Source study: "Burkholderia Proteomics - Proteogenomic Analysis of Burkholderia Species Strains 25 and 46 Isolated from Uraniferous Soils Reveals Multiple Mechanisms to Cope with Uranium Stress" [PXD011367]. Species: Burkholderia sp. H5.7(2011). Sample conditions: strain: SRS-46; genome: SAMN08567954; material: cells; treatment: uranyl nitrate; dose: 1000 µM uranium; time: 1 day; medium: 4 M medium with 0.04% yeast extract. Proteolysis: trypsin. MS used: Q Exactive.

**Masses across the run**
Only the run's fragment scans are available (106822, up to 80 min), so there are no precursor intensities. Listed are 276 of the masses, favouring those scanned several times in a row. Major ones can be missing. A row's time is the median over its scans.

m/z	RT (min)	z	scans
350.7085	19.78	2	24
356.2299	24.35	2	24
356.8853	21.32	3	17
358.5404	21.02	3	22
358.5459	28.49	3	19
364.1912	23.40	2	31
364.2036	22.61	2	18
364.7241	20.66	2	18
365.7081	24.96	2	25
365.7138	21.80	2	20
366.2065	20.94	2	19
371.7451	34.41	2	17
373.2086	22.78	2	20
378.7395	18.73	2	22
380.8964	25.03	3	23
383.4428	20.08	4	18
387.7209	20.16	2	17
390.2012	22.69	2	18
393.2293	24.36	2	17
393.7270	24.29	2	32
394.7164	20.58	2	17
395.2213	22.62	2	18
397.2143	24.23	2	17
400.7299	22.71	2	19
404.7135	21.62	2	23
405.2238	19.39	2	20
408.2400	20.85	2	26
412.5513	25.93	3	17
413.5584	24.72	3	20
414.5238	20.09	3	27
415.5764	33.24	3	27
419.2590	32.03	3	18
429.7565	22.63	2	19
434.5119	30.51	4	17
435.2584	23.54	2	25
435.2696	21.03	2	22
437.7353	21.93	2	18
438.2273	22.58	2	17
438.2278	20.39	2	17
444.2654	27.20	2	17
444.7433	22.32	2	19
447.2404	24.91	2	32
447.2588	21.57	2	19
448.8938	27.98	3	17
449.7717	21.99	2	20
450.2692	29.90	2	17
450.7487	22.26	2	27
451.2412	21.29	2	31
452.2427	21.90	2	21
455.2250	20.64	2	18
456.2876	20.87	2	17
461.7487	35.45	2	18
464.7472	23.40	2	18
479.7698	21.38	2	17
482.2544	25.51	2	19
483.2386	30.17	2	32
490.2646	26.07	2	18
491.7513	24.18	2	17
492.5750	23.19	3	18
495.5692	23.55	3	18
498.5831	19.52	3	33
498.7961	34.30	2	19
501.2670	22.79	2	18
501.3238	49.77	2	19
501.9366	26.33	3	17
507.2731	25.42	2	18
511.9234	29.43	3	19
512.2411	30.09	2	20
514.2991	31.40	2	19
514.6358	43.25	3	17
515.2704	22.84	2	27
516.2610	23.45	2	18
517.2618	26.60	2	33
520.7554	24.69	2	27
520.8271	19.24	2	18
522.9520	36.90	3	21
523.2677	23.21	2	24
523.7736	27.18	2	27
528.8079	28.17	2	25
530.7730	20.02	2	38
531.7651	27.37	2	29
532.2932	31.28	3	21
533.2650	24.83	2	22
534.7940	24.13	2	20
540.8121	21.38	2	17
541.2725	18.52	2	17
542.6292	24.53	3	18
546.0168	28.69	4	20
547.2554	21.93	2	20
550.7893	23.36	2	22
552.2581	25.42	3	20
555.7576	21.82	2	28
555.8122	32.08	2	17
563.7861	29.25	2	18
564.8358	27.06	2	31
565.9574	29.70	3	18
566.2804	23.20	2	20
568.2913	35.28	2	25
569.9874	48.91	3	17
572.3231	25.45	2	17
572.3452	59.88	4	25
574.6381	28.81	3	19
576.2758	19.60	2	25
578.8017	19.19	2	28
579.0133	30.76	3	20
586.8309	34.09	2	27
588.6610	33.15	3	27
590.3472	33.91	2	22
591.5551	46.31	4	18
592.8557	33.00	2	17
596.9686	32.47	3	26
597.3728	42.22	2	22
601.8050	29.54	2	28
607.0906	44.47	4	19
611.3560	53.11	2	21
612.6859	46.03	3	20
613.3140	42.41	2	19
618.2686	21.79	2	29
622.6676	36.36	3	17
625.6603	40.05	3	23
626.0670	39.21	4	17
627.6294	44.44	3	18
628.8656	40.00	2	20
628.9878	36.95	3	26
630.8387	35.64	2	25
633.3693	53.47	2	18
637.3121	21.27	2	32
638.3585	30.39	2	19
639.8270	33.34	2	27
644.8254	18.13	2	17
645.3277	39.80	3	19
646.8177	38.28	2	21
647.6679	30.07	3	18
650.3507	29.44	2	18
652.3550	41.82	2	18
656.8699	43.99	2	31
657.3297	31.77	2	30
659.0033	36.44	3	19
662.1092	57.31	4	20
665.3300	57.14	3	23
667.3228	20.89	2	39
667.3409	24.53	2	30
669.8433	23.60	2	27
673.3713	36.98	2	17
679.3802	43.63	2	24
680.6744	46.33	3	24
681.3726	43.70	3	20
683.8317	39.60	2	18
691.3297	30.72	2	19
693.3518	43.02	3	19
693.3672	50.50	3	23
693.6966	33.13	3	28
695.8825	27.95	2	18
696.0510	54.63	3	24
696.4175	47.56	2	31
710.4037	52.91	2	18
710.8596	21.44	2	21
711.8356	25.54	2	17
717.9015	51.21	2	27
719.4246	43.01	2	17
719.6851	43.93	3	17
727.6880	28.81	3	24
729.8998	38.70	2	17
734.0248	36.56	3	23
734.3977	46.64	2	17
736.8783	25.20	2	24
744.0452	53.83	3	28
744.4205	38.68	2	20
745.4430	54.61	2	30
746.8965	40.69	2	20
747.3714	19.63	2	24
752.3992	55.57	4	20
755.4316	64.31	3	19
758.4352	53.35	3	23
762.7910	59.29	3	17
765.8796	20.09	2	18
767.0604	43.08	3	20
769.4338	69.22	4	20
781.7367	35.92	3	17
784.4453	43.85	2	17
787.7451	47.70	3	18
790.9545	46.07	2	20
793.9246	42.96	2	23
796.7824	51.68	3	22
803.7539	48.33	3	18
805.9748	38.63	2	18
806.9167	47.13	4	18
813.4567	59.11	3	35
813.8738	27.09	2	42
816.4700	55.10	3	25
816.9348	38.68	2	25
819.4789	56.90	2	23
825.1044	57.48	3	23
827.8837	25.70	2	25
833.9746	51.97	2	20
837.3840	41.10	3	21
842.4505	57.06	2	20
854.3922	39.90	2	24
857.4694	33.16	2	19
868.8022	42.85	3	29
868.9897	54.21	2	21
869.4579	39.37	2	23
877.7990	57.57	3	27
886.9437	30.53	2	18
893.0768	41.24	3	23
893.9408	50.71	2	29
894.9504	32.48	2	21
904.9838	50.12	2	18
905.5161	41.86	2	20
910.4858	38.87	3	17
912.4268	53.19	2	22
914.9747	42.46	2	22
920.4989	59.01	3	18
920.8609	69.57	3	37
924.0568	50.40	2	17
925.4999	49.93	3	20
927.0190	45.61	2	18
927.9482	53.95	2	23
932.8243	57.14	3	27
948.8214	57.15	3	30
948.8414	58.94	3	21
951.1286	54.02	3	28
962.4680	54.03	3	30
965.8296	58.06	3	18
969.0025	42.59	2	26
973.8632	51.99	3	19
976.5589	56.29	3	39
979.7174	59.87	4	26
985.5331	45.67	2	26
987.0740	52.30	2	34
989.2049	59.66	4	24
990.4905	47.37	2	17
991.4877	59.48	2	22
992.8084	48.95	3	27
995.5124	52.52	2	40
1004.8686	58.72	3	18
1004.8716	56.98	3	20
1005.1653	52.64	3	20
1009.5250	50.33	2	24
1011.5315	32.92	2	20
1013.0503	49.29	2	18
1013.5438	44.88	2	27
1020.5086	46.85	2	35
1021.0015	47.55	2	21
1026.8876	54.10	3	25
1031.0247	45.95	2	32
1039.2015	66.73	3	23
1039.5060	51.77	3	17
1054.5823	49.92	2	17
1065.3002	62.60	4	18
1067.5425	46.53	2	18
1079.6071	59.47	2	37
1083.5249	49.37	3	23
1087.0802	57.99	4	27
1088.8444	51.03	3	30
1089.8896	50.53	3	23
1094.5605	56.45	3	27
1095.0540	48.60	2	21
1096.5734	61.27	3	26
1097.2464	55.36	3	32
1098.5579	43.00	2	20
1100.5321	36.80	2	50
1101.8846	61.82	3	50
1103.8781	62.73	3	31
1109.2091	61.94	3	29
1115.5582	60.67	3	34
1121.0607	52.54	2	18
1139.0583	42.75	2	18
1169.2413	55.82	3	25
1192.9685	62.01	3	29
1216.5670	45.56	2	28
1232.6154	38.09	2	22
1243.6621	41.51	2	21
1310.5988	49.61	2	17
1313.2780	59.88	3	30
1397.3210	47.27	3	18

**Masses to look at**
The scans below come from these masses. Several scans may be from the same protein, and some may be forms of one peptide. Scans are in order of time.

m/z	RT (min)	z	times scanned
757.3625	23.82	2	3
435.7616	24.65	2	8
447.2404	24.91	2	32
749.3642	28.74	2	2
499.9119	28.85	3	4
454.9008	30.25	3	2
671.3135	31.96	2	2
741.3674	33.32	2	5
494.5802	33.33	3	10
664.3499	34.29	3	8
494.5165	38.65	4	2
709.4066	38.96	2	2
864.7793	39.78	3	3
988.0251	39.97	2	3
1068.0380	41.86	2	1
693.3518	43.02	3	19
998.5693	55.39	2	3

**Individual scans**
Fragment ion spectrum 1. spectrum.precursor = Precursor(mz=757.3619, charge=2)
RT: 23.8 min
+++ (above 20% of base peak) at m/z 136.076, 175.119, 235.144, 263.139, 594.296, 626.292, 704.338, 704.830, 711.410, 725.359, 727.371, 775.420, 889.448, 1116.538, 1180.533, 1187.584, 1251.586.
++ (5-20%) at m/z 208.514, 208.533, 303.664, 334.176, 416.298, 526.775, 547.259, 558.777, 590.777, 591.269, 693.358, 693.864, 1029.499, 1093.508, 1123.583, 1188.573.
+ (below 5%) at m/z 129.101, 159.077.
Labelled peaks: 175.119: y1 +R, 416.298: y3 +LK, 775.420: y6 +PM(+15.99)D, 889.448: y7 +N, 1093.508: y9 +GM(+15.99), 547.259: y9(2+), 1180.533: y10 +S, 590.777: y10(2+), 1251.586: y11 +A, 626.292: y11(2+), 263.139: b2 +YV, 334.176: b3 +A, 711.410: y6-CH4SO, 1116.538: y10-CH4SO, 558.777: y10-CH4SO(2+), 1187.584: y11-CH4SO, 594.296: y11-CH4SO(2+), 235.144: a2, 725.359: precursor-CH4SO(2+), 159.077: internal AS, 136.076: imm Y
Proposed peptides:
#1 YVASGM(+15.99)NPM(+15.99)DLKR	very high
Source protein: Chaperonin GroEL (groEL, Q9ZFE0, Burkholderia cepacia)

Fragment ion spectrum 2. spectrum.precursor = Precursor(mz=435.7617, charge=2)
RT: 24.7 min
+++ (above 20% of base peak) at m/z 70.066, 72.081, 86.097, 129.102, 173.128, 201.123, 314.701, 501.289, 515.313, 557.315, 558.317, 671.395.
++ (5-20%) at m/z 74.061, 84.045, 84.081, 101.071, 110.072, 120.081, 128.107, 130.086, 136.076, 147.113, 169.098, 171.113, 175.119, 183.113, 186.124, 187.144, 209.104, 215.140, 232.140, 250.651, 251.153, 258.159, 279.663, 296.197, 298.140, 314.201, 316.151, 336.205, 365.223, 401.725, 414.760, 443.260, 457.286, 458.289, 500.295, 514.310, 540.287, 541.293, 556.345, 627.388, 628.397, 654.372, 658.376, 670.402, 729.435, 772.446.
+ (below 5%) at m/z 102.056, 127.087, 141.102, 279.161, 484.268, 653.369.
Labelled peaks: 175.119: y1 +R, 232.140: y2 +G, 500.295: y4 +PK(+43.01), 250.651: y4(2+), 557.315: y5 +G, 279.161: y5(2+), 670.402: y6 +L, 201.123: b2 +VT, 540.287: y5-NH3, 653.369: y6-NH3, 183.113: b2-H2O, 296.197: b3-H2O, 173.128: a2, 171.113: internal LG, 187.144: internal TL-CO, 215.140: internal TL, 70.066: imm P, 72.081: imm V, 74.061: imm T, 86.097: imm L/I
Proposed peptides:
#1 VTLGPK(+43.01)GR	high
Source protein: Chaperonin GroEL (groEL, Q9ZFE0, Burkholderia cepacia)

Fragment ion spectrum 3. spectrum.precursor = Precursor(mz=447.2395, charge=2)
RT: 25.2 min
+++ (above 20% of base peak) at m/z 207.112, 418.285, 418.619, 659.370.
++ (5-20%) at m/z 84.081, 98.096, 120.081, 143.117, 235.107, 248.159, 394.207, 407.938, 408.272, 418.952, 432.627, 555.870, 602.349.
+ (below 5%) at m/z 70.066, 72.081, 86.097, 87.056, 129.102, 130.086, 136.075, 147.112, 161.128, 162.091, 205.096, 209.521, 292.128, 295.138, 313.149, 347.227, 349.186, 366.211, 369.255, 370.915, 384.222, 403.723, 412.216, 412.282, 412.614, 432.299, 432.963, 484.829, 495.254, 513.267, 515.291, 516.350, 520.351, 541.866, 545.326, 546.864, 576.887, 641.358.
Labelled peaks: 147.112: y1 +K, 248.159: y2 +T, 347.227: y3 +V, 545.326: y5 +PT, 602.349: y6 +G, 659.370: y7 +G, 403.723: y8(2+) +F, 235.107: b2 +SF, 292.128: b3 +G, 129.102: y1-H2O, 130.086: y1-NH3, 641.358: y7-H2O, 207.112: a2, 205.096: internal FG, 313.149: internal GGPT, 70.066: imm P, 72.081: imm V, 84.081: imm K-NH3, 120.081: imm F
Proposed peptides:
#1 SFGGPTVTK	very high
Source protein: Chaperonin GroEL (groEL, Q9ZFE0, Burkholderia cepacia)

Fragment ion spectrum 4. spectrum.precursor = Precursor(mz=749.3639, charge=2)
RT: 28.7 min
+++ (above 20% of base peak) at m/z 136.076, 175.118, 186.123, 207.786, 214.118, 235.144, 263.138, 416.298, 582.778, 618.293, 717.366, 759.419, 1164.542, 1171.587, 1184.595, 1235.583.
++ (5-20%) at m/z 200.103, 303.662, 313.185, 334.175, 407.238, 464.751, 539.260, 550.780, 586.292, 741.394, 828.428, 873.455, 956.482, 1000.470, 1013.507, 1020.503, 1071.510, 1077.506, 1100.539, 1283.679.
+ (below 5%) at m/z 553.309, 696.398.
Relative to scan 1, the neutral mass is about 16.00 Da lighter. Recurring here: scan 1's b2, b3, y1 and y3. Moved by the same mass, divided by the ion's charge: that scan's y6 to 759.419, y7 to 873.455, y9 to 1077.506, y9(2+) to 539.260, y10 to 1164.542.
Labelled peaks: 175.118: y1 +R, 416.298: y3 +LK, 759.419: y6 +PMD, 873.455: y7 +N, 1020.503: y8 +M(+15.99), 1077.506: y9 +G, 539.260: y9(2+), 1164.542: y10 +S, 582.778: y10(2+), 1235.583: y11 +A, 618.293: y11(2+), 263.138: b2 +YV, 334.175: b3 +A, 741.394: y6-H2O, 550.780: y10-CH4SO(2+), 1171.587: y11-CH4SO, 235.144: a2, 717.366: precursor-CH4SO(2+), 136.076: imm Y
Proposed peptides:
#1 YVASGM(+15.99)NPMDLKR	very high
Source protein: Chaperonin GroEL (groEL, Q9ZFE0, Burkholderia cepacia)

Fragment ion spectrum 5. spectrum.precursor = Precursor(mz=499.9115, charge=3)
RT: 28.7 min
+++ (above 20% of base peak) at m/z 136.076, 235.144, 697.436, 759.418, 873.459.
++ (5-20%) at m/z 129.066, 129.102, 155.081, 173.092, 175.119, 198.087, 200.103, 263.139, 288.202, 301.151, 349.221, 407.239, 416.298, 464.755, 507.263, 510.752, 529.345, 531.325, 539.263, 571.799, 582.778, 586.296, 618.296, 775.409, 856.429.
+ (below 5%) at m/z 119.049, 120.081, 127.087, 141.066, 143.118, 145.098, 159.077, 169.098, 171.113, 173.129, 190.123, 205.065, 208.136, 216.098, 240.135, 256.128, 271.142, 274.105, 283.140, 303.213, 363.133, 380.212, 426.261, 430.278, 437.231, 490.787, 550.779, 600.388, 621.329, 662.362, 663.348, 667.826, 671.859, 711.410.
The same neutral mass as scan 4, at another charge and at about the same time. The peaks in common include that scan's b2, y1, y3, y6, y7, y9(2+), y10(2+) and y11(2+).
Labelled peaks: 175.119: y1 +R, 303.213: y2 +K, 416.298: y3 +L, 531.325: y4 +D, 662.362: y5 +M, 759.418: y6 +P, 380.212: y6(2+), 873.459: y7 +N, 437.231: y7(2+), 510.752: y8(2+) +M(+15.99), 539.263: y9(2+) +G, 582.778: y10(2+) +S, 618.296: y11(2+) +A, 667.826: y12(2+) +V, 263.139: b2 +YV, 856.429: y7-NH3, 507.263: y9-CH4SO(2+), 550.779: y10-CH4SO(2+), 586.296: y11-CH4SO(2+), 235.144: a2, 141.066: internal AS-H2O, 143.118: internal VA-CO, 159.077: internal AS, 171.113: internal VA, 198.087: internal ASG-H2O, 205.065: internal GM(+15.99), 216.098: internal ASG, 363.133: internal ASGM(+15.99), 136.076: imm Y
Proposed peptides:
#1 YVASGM(+15.99)NPMDLKR	very high
Source protein: Chaperonin GroEL (groEL, Q9ZFE0, Burkholderia cepacia)

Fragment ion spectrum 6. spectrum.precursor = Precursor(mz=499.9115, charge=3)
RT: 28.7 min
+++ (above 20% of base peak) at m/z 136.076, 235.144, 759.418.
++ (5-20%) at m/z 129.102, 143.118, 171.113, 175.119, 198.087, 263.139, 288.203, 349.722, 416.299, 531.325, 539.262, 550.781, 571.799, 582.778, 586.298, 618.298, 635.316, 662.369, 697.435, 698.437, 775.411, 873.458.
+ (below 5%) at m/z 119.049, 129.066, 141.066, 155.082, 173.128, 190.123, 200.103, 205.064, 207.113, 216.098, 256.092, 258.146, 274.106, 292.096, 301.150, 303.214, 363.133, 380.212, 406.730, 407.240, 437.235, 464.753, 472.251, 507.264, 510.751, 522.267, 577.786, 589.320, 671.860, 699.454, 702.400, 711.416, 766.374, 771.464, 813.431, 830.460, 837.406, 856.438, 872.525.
Same precursor as scan 5 and at about the same time. Shared peaks include scan 5's y6, y6(2+), y7, y7(2+), y8(2+), y9(2+), y10(2+) and y11(2+).
Labelled peaks: 175.119: y1 +R, 303.214: y2 +K, 416.299: y3 +L, 531.325: y4 +D, 662.369: y5 +M, 759.418: y6 +P, 380.212: y6(2+), 873.458: y7 +N, 437.235: y7(2+), 510.751: y8(2+) +M(+15.99), 539.262: y9(2+) +G, 582.778: y10(2+) +S, 618.298: y11(2+) +A, 263.139: b2 +YV, 856.438: y7-NH3, 507.264: y9-CH4SO(2+), 550.781: y10-CH4SO(2+), 586.298: y11-CH4SO(2+), 235.144: a2, 143.118: internal VA-CO, 171.113: internal VA, 198.087: internal ASG-H2O, 205.064: internal GM(+15.99), 216.098: internal ASG, 258.146: internal VAS, 292.096: internal SGM(+15.99), 363.133: internal ASGM(+15.99), 136.076: imm Y
Proposed peptides:
#1 YVASGM(+15.99)NPMDLKR	very high
Source protein: Chaperonin GroEL (groEL, Q9ZFE0, Burkholderia cepacia)

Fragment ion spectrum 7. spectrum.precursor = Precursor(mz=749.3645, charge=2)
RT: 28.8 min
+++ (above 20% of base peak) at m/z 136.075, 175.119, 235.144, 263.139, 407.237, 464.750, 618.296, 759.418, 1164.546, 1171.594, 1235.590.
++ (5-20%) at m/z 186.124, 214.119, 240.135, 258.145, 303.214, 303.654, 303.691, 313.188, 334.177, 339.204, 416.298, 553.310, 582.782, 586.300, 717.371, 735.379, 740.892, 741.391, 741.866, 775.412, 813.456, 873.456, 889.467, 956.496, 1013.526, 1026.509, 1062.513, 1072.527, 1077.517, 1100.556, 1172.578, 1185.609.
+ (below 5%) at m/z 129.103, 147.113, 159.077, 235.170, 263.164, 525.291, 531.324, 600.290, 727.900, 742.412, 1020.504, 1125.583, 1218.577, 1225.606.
Same precursor as scan 4 and at about the same time. The peaks in common include that scan's y6, y7, y8, y9, y10, y10(2+), y11 and y11(2+).
Labelled peaks: 175.119: y1 +R, 303.214: y2 +K, 416.298: y3 +L, 531.324: y4 +D, 759.418: y6 +PM, 873.456: y7 +N, 1020.504: y8 +M(+15.99), 1077.517: y9 +G, 1164.546: y10 +S, 582.782: y10(2+), 1235.590: y11 +A, 618.296: y11(2+), 263.139: b2 +YV, 334.177: b3 +A, 956.496: y8-CH4SO, 1013.526: y9-CH4SO, 1100.556: y10-CH4SO, 1171.594: y11-CH4SO, 586.300: y11-CH4SO(2+), 235.144: a2, 159.077: internal AS, 240.135: internal VAS-H2O, 258.145: internal VAS, 136.075: imm Y
Proposed peptides:
#1 YVASGM(+15.99)NPMDLKR	high
Source protein: Chaperonin GroEL (groEL, Q9ZFE0, Burkholderia cepacia)

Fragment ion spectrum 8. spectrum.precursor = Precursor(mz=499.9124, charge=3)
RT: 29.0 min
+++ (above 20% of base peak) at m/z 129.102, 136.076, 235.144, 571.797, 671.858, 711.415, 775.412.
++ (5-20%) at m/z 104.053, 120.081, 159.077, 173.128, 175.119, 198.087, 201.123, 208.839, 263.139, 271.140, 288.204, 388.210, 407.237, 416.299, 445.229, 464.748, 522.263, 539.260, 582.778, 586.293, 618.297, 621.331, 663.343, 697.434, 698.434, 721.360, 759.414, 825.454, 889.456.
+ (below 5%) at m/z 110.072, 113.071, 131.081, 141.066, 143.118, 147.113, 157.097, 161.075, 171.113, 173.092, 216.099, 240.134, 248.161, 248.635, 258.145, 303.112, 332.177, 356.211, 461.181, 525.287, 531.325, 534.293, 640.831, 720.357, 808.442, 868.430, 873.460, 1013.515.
The same neutral mass as scan 7, at another charge and at about the same time. A modification may sit on another residue here, which would move the fragments between the two sites. The peaks in common include that scan's b2, y1, y3, y4, y10(2+) and y11(2+).
Labelled peaks: 175.119: y1 +R, 416.299: y3 +LK, 531.325: y4 +D, 775.412: y6 +PM(+15.99), 388.210: y6(2+), 889.456: y7 +N, 445.229: y7(2+), 539.260: y9(2+) +GM, 582.778: y10(2+) +S, 618.297: y11(2+) +A, 263.139: b2 +YV, 711.415: y6-CH4SO, 356.211: y6-CH4SO(2+), 825.454: y7-CH4SO, 1013.515: y9-CH4SO, 235.144: a2, 131.081: internal AS-CO, 141.066: internal AS-H2O, 143.118: internal VA-CO, 159.077: internal AS, 171.113: internal VA, 198.087: internal ASG-H2O, 216.099: internal ASG, 240.134: internal VAS-H2O, 258.145: internal VAS, 303.112: internal GMN, 104.053: imm M, 136.076: imm Y
Proposed peptides:
#1 YVASGMNPM(+15.99)DLKR	very high
Source protein: Chaperonin GroEL (groEL, Q9ZFE0, Burkholderia cepacia)

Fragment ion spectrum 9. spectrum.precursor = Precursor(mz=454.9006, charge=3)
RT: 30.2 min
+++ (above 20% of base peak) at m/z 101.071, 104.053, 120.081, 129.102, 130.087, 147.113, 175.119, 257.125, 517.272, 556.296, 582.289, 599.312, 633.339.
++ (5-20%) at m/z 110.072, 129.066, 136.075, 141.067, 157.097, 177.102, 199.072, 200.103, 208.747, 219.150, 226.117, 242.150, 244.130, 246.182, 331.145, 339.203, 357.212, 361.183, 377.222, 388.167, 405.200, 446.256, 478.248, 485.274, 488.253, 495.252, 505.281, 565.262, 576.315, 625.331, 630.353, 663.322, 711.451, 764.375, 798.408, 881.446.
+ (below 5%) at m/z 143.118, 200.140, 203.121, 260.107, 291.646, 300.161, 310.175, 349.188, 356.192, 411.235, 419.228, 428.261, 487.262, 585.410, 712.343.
Labelled peaks: 147.113: y1 +K, 246.182: y2 +V, 377.222: y3 +M, 505.281: y4 +Q, 576.315: y5 +A, 633.339: y6 +G, 764.375: y7 +M, 244.130: b2 +DK, 357.212: b3 +L, 485.274: b4 +Q, 599.312: b5 +N, 300.161: b5(2+), 129.102: y1-H2O, 130.087: y1-NH3, 488.253: y4-NH3, 226.117: b2-H2O, 339.203: b3-H2O, 582.289: b5-NH3, 291.646: b5-NH3(2+), 712.343: b6-H2O, 129.066: internal GA, 200.103: internal AQ, 242.150: internal LQ, 257.125: internal GAQ, 260.107: internal QM, 331.145: internal AQM, 356.192: internal LQN, 388.167: internal MGAQ, 101.071: imm Q, 104.053: imm M
Proposed peptides:
#1 DKLQNMGAQMVK	very high
Source protein: Chaperonin GroEL (groEL, Q9ZFE0, Burkholderia cepacia)

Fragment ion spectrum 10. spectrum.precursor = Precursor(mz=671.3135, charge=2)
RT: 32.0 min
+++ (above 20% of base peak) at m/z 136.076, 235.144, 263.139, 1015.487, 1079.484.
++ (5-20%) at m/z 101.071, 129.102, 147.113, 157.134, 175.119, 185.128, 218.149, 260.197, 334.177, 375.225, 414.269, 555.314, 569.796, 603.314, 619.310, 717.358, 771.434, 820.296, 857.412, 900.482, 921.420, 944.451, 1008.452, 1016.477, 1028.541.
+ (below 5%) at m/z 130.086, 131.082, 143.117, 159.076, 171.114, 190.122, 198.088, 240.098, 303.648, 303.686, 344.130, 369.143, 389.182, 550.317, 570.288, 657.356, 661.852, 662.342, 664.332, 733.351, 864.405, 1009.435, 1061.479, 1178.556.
Relative to scan 5, this peptide measures about 156.10 Da lighter. The peaks in common include scan 5's b2. Moved by the same mass: scan 5's y2 to 147.113 (y1 here), y3 to 260.197 (y2 here), y4 to 375.225 (y3 here), y6 to 603.314 (y5 here), y7 to 717.358 (y6 here).
Labelled peaks: 147.113: y1 +K, 260.197: y2 +L, 375.225: y3 +D, 603.314: y5 +PM, 717.358: y6 +N, 864.405: y7 +M(+15.99), 921.420: y8 +G, 1008.452: y9 +S, 1079.484: y10 +A, 1178.556: y11 +V, 263.139: b2 +YV, 334.177: b3 +A, 129.102: y1-H2O, 130.086: y1-NH3, 944.451: y9-CH4SO, 1015.487: y10-CH4SO, 1061.479: y10-H2O, 235.144: a2, 131.082: internal AS-CO, 143.117: internal VA-CO, 159.076: internal AS, 171.114: internal VA, 344.130: internal PMD, 136.076: imm Y
Proposed peptides:
#1 YVASGM(+15.99)NPMDLK	high
#2 YVASGMNPM(+15.99)DLK	very low
Same sequence; the site is what is uncertain.
Source protein: Chaperonin GroEL (groEL, Q9ZFE0, Burkholderia cepacia)

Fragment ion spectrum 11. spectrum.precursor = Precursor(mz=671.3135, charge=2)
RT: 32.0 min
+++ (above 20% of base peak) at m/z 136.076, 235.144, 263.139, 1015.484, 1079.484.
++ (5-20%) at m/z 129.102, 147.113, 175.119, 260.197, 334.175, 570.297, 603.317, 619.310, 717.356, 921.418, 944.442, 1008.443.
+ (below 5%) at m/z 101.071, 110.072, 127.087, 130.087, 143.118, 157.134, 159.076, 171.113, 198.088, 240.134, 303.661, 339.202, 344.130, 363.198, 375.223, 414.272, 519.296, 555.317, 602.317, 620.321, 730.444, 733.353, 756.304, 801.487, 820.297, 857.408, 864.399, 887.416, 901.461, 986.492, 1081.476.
The same precursor as scan 10 and at about the same time. Shared peaks include that scan's y2, y3, y5, y6, y7, y8, y9 and y10.
Labelled peaks: 147.113: y1 +K, 260.197: y2 +L, 375.223: y3 +D, 603.317: y5 +PM, 717.356: y6 +N, 864.399: y7 +M(+15.99), 921.418: y8 +G, 1008.443: y9 +S, 1079.484: y10 +A, 263.139: b2 +YV, 334.175: b3 +A, 129.102: y1-H2O, 130.087: y1-NH3, 1015.484: y10-CH4SO, 235.144: a2, 143.118: internal VA-CO, 159.076: internal AS, 171.113: internal VA, 344.130: internal PMD, 136.076: imm Y
Proposed peptides:
#1 YVASGM(+15.99)NPMDLK	high
#2 YVASGMNPM(+15.99)DLK	very low
Same sequence; the site is what is uncertain.
Source protein: Chaperonin GroEL (groEL, Q9ZFE0, Burkholderia cepacia)

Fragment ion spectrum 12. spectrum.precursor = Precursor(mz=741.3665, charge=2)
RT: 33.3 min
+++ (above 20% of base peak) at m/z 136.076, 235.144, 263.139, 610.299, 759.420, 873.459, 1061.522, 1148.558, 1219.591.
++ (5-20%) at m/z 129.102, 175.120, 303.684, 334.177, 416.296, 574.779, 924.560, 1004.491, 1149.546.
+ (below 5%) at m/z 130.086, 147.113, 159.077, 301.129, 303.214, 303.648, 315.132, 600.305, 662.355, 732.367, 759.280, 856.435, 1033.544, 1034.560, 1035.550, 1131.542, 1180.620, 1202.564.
Compared with scan 5, the neutral mass is about 15.99 Da lighter. The peaks in common include scan 5's b2, y1, y2, y3, y5, y6 and y7. Shifted by that mass, divided by the ion's charge: that scan's y10(2+) to 574.779, y11(2+) to 610.299.
Labelled peaks: 175.120: y1 +R, 303.214: y2 +K, 416.296: y3 +L, 662.355: y5 +MD, 759.420: y6 +P, 873.459: y7 +N, 1004.491: y8 +M, 1061.522: y9 +G, 1148.558: y10 +S, 574.779: y10(2+), 1219.591: y11 +A, 610.299: y11(2+), 263.139: b2 +YV, 334.177: b3 +A, 856.435: y7-NH3, 1131.542: y10-NH3, 1202.564: y11-NH3, 235.144: a2, 732.367: precursor-H2O(2+), 159.077: internal AS, 136.076: imm Y
Proposed peptides:
#1 YVASGMNPMDLKR	very high
Source protein: Chaperonin GroEL (groEL, Q9ZFE0, Burkholderia cepacia)

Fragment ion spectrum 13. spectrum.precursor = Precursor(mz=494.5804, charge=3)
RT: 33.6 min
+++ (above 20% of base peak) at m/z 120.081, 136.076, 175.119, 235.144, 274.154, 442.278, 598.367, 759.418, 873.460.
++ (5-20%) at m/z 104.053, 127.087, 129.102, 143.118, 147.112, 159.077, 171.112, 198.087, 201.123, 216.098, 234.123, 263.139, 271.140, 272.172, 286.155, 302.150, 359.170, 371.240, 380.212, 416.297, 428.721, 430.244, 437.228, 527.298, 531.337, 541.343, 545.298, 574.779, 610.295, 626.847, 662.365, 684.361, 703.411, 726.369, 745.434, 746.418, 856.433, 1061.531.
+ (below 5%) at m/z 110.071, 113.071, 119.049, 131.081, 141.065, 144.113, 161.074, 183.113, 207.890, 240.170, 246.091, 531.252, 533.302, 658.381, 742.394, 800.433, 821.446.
Same neutral mass as scan 12, at another charge and at about the same time. The peaks in common include that scan's y1, y3, y5, y6, y7, y9, y10(2+) and y11(2+).
Labelled peaks: 175.119: y1 +R, 416.297: y3 +LK, 662.365: y5 +MD, 759.418: y6 +P, 380.212: y6(2+), 873.460: y7 +N, 1061.531: y9 +GM, 574.779: y10(2+) +S, 610.295: y11(2+) +A, 263.139: b2 +YV, 742.394: y6-NH3, 856.433: y7-NH3, 428.721: y7-NH3(2+), 235.144: a2, 131.081: internal AS-CO, 141.065: internal AS-H2O, 143.118: internal VA-CO, 159.077: internal AS, 171.112: internal VA, 198.087: internal ASG-H2O, 216.098: internal ASG, 246.091: internal MN, 104.053: imm M, 136.076: imm Y
Proposed peptides:
#1 YVASGMNPMDLKR	very high
Source protein: Chaperonin GroEL (groEL, Q9ZFE0, Burkholderia cepacia)

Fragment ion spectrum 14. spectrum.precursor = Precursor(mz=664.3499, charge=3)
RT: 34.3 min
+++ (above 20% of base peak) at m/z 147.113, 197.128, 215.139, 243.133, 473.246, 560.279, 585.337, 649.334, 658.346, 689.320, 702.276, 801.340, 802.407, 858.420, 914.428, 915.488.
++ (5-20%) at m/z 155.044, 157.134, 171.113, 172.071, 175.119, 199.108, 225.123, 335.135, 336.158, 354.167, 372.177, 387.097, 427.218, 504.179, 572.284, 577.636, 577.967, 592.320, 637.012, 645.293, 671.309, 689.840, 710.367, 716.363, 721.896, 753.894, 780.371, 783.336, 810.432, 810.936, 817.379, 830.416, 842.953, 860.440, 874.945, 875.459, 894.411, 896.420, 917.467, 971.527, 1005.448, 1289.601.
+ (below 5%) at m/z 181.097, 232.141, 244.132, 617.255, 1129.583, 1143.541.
Labelled peaks: 147.113: y1 +K, 592.320: y5, 649.334: y6 +G, 780.371: y7 +M, 894.411: y8 +N, 689.840: y12(2+), 753.894: y13(2+) +K, 810.432: y14(2+) +L, 874.945: y15(2+) +E, 243.133: b2 +EI, 372.177: b3 +E, 585.337: y6-CH4SO, 830.416: y8-CH4SO, 1005.448: y9-NH3, 721.896: y13-CH4SO(2+), 842.953: y15-CH4SO(2+), 225.123: b2-H2O, 354.167: b3-H2O, 710.367: b6-H2O, 215.139: a2, 658.346: precursor-H2O(3+), 810.936: y14(2+)+i
Proposed peptides:
#1 EIELKDKLQNMGAQM(+15.99)VK	very high
Source protein: Chaperonin GroEL (groEL, Q9ZFE0, Burkholderia cepacia)

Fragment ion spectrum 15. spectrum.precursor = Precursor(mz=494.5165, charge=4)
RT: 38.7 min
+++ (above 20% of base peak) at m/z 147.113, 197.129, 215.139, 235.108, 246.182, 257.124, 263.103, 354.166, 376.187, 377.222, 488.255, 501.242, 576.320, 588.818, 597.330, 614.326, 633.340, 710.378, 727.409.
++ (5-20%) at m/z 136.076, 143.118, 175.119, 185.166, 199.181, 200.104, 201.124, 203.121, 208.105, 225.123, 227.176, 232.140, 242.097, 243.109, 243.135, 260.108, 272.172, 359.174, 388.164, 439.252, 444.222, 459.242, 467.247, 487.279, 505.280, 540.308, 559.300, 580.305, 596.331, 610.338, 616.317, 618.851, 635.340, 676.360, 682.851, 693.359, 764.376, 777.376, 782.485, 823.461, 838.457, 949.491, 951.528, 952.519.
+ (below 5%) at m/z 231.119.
Compared with scan 14, the neutral mass is about 15.99 Da lighter. The peaks in common include that scan's b2 and y1. Shifted by that mass: scan 14's y5 to 576.320, y6 to 633.340, y7 to 764.376.
Labelled peaks: 147.113: y1 +K, 246.182: y2 +V, 377.222: y3 +M, 505.280: y4 +Q, 576.320: y5 +A, 633.340: y6 +G, 764.376: y7 +M, 243.135: b2 +EI, 467.247: b12(3+), 488.255: y4-NH3, 616.317: y6-NH3, 225.123: b2-H2O, 354.166: b3-H2O, 596.331: b5-NH3, 710.378: b6-H2O, 540.308: b9-H2O(2+), 597.330: b10-H2O(2+), 215.139: a2, 257.124: internal GAQ, 260.108: internal MGA, 359.174: internal QMV, 388.164: internal MGAQ
Proposed peptides:
#1 EIELKDKLQNMGAQMVK	very high
Source protein: Chaperonin GroEL (groEL, Q9ZFE0, Burkholderia cepacia)

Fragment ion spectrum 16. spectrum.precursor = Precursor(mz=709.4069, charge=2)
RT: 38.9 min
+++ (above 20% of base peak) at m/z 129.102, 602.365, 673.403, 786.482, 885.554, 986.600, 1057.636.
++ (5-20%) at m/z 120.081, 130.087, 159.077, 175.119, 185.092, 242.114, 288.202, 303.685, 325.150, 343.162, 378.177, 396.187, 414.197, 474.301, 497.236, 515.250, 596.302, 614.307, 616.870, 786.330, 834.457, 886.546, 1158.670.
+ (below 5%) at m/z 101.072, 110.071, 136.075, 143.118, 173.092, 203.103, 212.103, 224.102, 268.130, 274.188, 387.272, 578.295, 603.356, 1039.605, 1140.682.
Labelled peaks: 175.119: y1 +R, 274.188: y2 +V, 387.272: y3 +I, 474.301: y4 +S, 602.365: y5 +Q, 673.403: y6 +A, 786.482: y7 +L, 885.554: y8 +V, 986.600: y9 +T, 1057.636: y10 +A, 159.077: b2 +GT, 1140.682: y11-H2O, 242.114: b3-H2O, 343.162: b4-H2O, 414.197: b5-H2O, 515.250: b6-H2O, 173.092: internal TA, 185.092: internal TT-H2O, 203.103: internal TT, 101.072: imm Q
Proposed peptides:
#1 GTTTATVLAQSIVR	very high
Source protein: Chaperonin GroEL (groEL, Q9ZFE0, Burkholderia cepacia)

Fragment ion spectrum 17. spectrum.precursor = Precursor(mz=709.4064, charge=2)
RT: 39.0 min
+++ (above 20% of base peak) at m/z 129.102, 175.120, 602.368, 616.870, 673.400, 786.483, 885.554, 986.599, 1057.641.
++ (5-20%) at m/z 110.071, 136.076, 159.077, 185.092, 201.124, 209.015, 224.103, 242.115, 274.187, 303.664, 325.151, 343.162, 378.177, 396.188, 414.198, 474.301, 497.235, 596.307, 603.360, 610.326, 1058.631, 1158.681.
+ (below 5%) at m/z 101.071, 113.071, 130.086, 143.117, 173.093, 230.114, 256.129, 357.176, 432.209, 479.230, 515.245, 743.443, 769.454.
The same precursor as scan 16 and at about the same time. Recurring here: that scan's y2, y4, y5, y6, y7, y8, y9 and y10.
Labelled peaks: 175.120: y1 +R, 274.187: y2 +V, 474.301: y4 +SI, 602.368: y5 +Q, 673.400: y6 +A, 786.483: y7 +L, 885.554: y8 +V, 986.599: y9 +T, 1057.641: y10 +A, 1158.681: y11 +T, 159.077: b2 +GT, 432.209: b5 +TTA, 769.454: y7-NH3, 242.115: b3-H2O, 343.162: b4-H2O, 414.198: b5-H2O, 515.245: b6-H2O, 173.093: internal TA, 201.124: internal TV, 101.071: imm Q
Proposed peptides:
#1 GTTTATVLAQSIVR	very high
Source protein: Chaperonin GroEL (groEL, Q9ZFE0, Burkholderia cepacia)

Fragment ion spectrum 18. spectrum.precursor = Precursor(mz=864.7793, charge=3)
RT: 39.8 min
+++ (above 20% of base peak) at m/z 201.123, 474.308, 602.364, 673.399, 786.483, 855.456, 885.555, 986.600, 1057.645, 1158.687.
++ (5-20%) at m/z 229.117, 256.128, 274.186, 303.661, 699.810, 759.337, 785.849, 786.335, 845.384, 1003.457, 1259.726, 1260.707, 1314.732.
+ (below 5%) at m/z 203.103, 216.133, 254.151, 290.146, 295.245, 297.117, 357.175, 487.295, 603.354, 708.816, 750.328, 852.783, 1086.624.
Compared with scan 16, this peptide measures about 1174.52 Da heavier. The peaks in common include that scan's y2, y4, y5, y6, y7, y8, y9 and y10.
Labelled peaks: 274.186: y2 +VR, 474.308: y4 +SI, 602.364: y5 +Q, 673.399: y6 +A, 786.483: y7 +L, 885.555: y8 +V, 986.600: y9 +T, 1057.645: y10 +A, 1158.687: y11 +T, 1259.726: y12 +T, 229.117: b2 +EV, 1003.457: b10, 708.816: b15-H2O(2+), 759.337: b16-H2O(2+), 845.384: b18-H2O(2+), 201.123: a2, 203.103: internal TT, 216.133: internal SK
Proposed peptides:
#1 EVASKTSDNAGDGTTTATVLAQSIVR	high
Source protein: Chaperonin GroEL (groEL, Q9ZFE0, Burkholderia cepacia)

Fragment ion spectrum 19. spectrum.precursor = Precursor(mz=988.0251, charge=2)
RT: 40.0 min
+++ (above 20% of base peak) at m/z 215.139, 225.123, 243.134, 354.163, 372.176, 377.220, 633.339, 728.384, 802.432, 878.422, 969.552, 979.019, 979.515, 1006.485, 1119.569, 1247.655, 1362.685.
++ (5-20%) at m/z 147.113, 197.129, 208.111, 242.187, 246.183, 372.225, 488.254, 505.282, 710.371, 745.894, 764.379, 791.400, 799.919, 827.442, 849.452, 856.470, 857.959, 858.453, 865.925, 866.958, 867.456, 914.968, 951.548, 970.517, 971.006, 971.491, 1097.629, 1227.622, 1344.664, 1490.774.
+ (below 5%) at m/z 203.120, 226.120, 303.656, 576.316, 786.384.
Same neutral mass as scan 15, in a different charge state. Shared peaks include scan 15's b2, y1, y2, y3, y4, y5, y6 and y7.
Labelled peaks: 147.113: y1 +K, 246.183: y2 +V, 377.220: y3 +M, 505.282: y4 +Q, 576.316: y5 +A, 633.339: y6 +G, 764.379: y7 +M, 878.422: y8 +N, 1006.485: y9 +Q, 1119.569: y10 +L, 1247.655: y11 +K, 1362.685: y12 +D, 1490.774: y13 +K, 745.894: y13(2+), 802.432: y14(2+) +L, 866.958: y15(2+) +E, 243.134: b2 +EI, 372.176: b3 +E, 728.384: b6 +LKD, 856.470: b7 +K, 969.552: b8 +L, 1097.629: b9 +Q, 799.919: b14(2+), 914.968: b16(2+) +MV, 488.254: y4-NH3, 1344.664: y12-H2O, 857.959: y15-H2O(2+), 858.453: y15-NH3(2+), 225.123: b2-H2O, 354.163: b3-H2O, 710.371: b6-H2O, 951.548: b8-H2O, 791.400: b14-NH3(2+), 215.139: a2, 979.019: precursor-H2O(2+), 979.515: precursor-NH3(2+), 242.187: internal LK, 372.225: internal KDK, 867.456: y15(2+)+i
Proposed peptides:
#1 EIELKDKLQNMGAQMVK	very high
Source protein: Chaperonin GroEL (groEL, Q9ZFE0, Burkholderia cepacia)

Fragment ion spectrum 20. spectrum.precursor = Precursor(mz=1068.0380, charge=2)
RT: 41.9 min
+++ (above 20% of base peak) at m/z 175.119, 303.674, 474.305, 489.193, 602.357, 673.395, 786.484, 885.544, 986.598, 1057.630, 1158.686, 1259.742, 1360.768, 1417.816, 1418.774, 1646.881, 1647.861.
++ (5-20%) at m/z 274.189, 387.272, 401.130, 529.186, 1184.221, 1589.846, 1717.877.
Against scan 18, this peptide measures about 457.25 Da lighter. Shared peaks include scan 18's y5, y6, y7, y8, y9, y10, y11 and y12.
Labelled peaks: 175.119: y1 +R, 274.189: y2 +V, 387.272: y3 +I, 474.305: y4 +S, 602.357: y5 +Q, 673.395: y6 +A, 786.484: y7 +L, 885.544: y8 +V, 986.598: y9 +T, 1057.630: y10 +A, 1158.686: y11 +T, 1259.742: y12 +T, 1360.768: y13 +T, 1417.816: y14 +G, 1589.846: y15 +D(+57.02), 1646.881: y16 +G, 1717.877: y17 +A, 489.193: b5, 401.130: b4-NH3, 529.186: b6-NH3
Proposed peptides:
#1 TSDNAGD(+57.02)GTTTATVLAQSIVR	high
Source protein: Chaperonin GroEL (groEL, Q9ZFE0, Burkholderia cepacia)

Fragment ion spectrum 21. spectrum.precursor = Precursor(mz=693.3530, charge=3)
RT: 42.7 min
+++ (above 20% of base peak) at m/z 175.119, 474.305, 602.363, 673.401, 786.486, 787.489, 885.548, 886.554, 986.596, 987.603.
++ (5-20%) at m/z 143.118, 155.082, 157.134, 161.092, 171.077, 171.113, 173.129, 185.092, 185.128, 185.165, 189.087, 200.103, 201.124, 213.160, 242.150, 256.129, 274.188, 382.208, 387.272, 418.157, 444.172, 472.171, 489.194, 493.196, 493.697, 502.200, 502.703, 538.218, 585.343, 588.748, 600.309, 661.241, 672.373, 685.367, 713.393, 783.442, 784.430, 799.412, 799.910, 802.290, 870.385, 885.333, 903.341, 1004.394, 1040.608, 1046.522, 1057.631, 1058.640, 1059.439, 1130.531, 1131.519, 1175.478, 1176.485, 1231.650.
Compared with scan 20, the neutral mass is about 57.02 Da lighter. The peaks in common include scan 20's y3, y4, y5, y6, y7, y8, y9 and y10.
Labelled peaks: 175.119: y1 +R, 274.188: y2 +V, 387.272: y3 +I, 474.305: y4 +S, 602.363: y5 +Q, 673.401: y6 +A, 786.486: y7 +L, 885.548: y8 +V, 986.596: y9 +T, 1057.631: y10 +A, 189.087: b2 +TS, 418.157: b4 +DN, 489.194: b5 +A, 661.241: b7 +GD, 1040.608: y10-NH3, 171.077: b2-H2O, 472.171: b5-NH3, 802.290: b9-NH3, 903.341: b10-NH3, 1175.478: b13-H2O, 161.092: a2, 157.134: internal LA-CO, 173.129: internal TV-CO, 185.128: internal LA, 185.165: internal VL-CO, 200.103: internal AQ, 201.124: internal TV, 213.160: internal VL, 1176.485: b13-H2O+i
Proposed peptides:
#1 TSDNAGDGTTTATVLAQSIVR	very high
Source protein: Chaperonin GroEL (groEL, Q9ZFE0, Burkholderia cepacia)

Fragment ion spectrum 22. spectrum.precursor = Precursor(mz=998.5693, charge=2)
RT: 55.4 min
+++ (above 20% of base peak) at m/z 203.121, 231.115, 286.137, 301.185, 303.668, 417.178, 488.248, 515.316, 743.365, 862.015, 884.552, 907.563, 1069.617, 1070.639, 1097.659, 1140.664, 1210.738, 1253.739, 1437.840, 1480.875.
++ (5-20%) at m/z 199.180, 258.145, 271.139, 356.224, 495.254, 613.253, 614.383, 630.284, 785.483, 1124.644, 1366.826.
Labelled peaks: 301.185: y3 +GPK, 515.316: y5 +TL, 614.383: y6 +V, 785.483: y7 +K(+43.01), 884.552: y8 +V, 1069.617: y10 +NA, 1140.664: y11 +A, 1253.739: y12 +L, 1366.826: y13 +I, 1480.875: y14 +N, 231.115: b2 +MV, 417.178: b4 +EG, 630.284: b6 +VN, 743.365: b7 +I, 613.253: b6-NH3, 203.121: a2, 271.139: internal GVN, 286.137: internal VEG
Proposed peptides:
#1 MVEGVNILANAVK(+43.01)VTLGPK	high
Source protein: Chaperonin GroEL (groEL, Q9ZFE0, Burkholderia cepacia)

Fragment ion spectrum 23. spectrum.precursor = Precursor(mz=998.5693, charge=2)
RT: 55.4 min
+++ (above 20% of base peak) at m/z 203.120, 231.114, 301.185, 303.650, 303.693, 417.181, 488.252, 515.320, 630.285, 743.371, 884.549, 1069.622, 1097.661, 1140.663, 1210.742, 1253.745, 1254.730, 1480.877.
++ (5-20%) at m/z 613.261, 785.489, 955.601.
The same precursor as scan 22 and at about the same time. The peaks in common include that scan's y3, y5, y7, y8, y10, y11, y12 and y14.
Labelled peaks: 301.185: y3 +GPK, 515.320: y5 +TL, 785.489: y7 +K(+43.01)V, 884.549: y8 +V, 955.601: y9 +A, 1069.622: y10 +N, 1140.663: y11 +A, 1253.745: y12 +L, 1480.877: y14 +NI, 231.114: b2 +MV, 417.181: b4 +EG, 630.285: b6 +VN, 743.371: b7 +I, 613.261: b6-NH3, 203.120: a2
Proposed peptides:
#1 MVEGVNILANAVK(+43.01)VTLGPK	high
Source protein: Chaperonin GroEL (groEL, Q9ZFE0, Burkholderia cepacia)

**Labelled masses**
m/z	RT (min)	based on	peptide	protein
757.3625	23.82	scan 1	YVASGM(+15.99)NPM(+15.99)DLKR	groEL
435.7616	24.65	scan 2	VTLGPK(+43.01)GR	groEL
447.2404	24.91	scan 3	SFGGPTVTK	groEL
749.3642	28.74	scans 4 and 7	YVASGM(+15.99)NPMDLKR	groEL
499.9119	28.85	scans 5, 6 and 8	YVASGM(+15.99)NPMDLKR	groEL
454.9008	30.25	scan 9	DKLQNMGAQMVK	groEL
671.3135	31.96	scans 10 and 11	YVASGM(+15.99)NPMDLK (site uncertain)	groEL
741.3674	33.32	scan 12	YVASGMNPMDLKR	groEL
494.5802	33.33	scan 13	YVASGMNPMDLKR	groEL
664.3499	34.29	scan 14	EIELKDKLQNMGAQM(+15.99)VK	groEL
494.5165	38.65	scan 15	EIELKDKLQNMGAQMVK	groEL
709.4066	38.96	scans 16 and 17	GTTTATVLAQSIVR	groEL
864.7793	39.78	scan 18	EVASKTSDNAGDGTTTATVLAQSIVR	groEL
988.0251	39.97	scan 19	EIELKDKLQNMGAQMVK	groEL
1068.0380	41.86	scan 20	TSDNAGD(+57.02)GTTTATVLAQSIVR	groEL
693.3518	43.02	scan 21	TSDNAGDGTTTATVLAQSIVR	groEL
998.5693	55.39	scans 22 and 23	MVEGVNILANAVK(+43.01)VTLGPK	groEL

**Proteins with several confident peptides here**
- Scans 1, 2, 3, 4, 5, 6, 7, 8, 9, 10, 11, 12, 13, 14, 15, 16, 17, 18, 19, 20, 21, 22 and 23: 10 peptides of Chaperonin GroEL (groEL, Q9ZFE0, Burkholderia cepacia). These scans cover residues 16-36, 43-51, 59-101 and 106-118 of its 546 residues.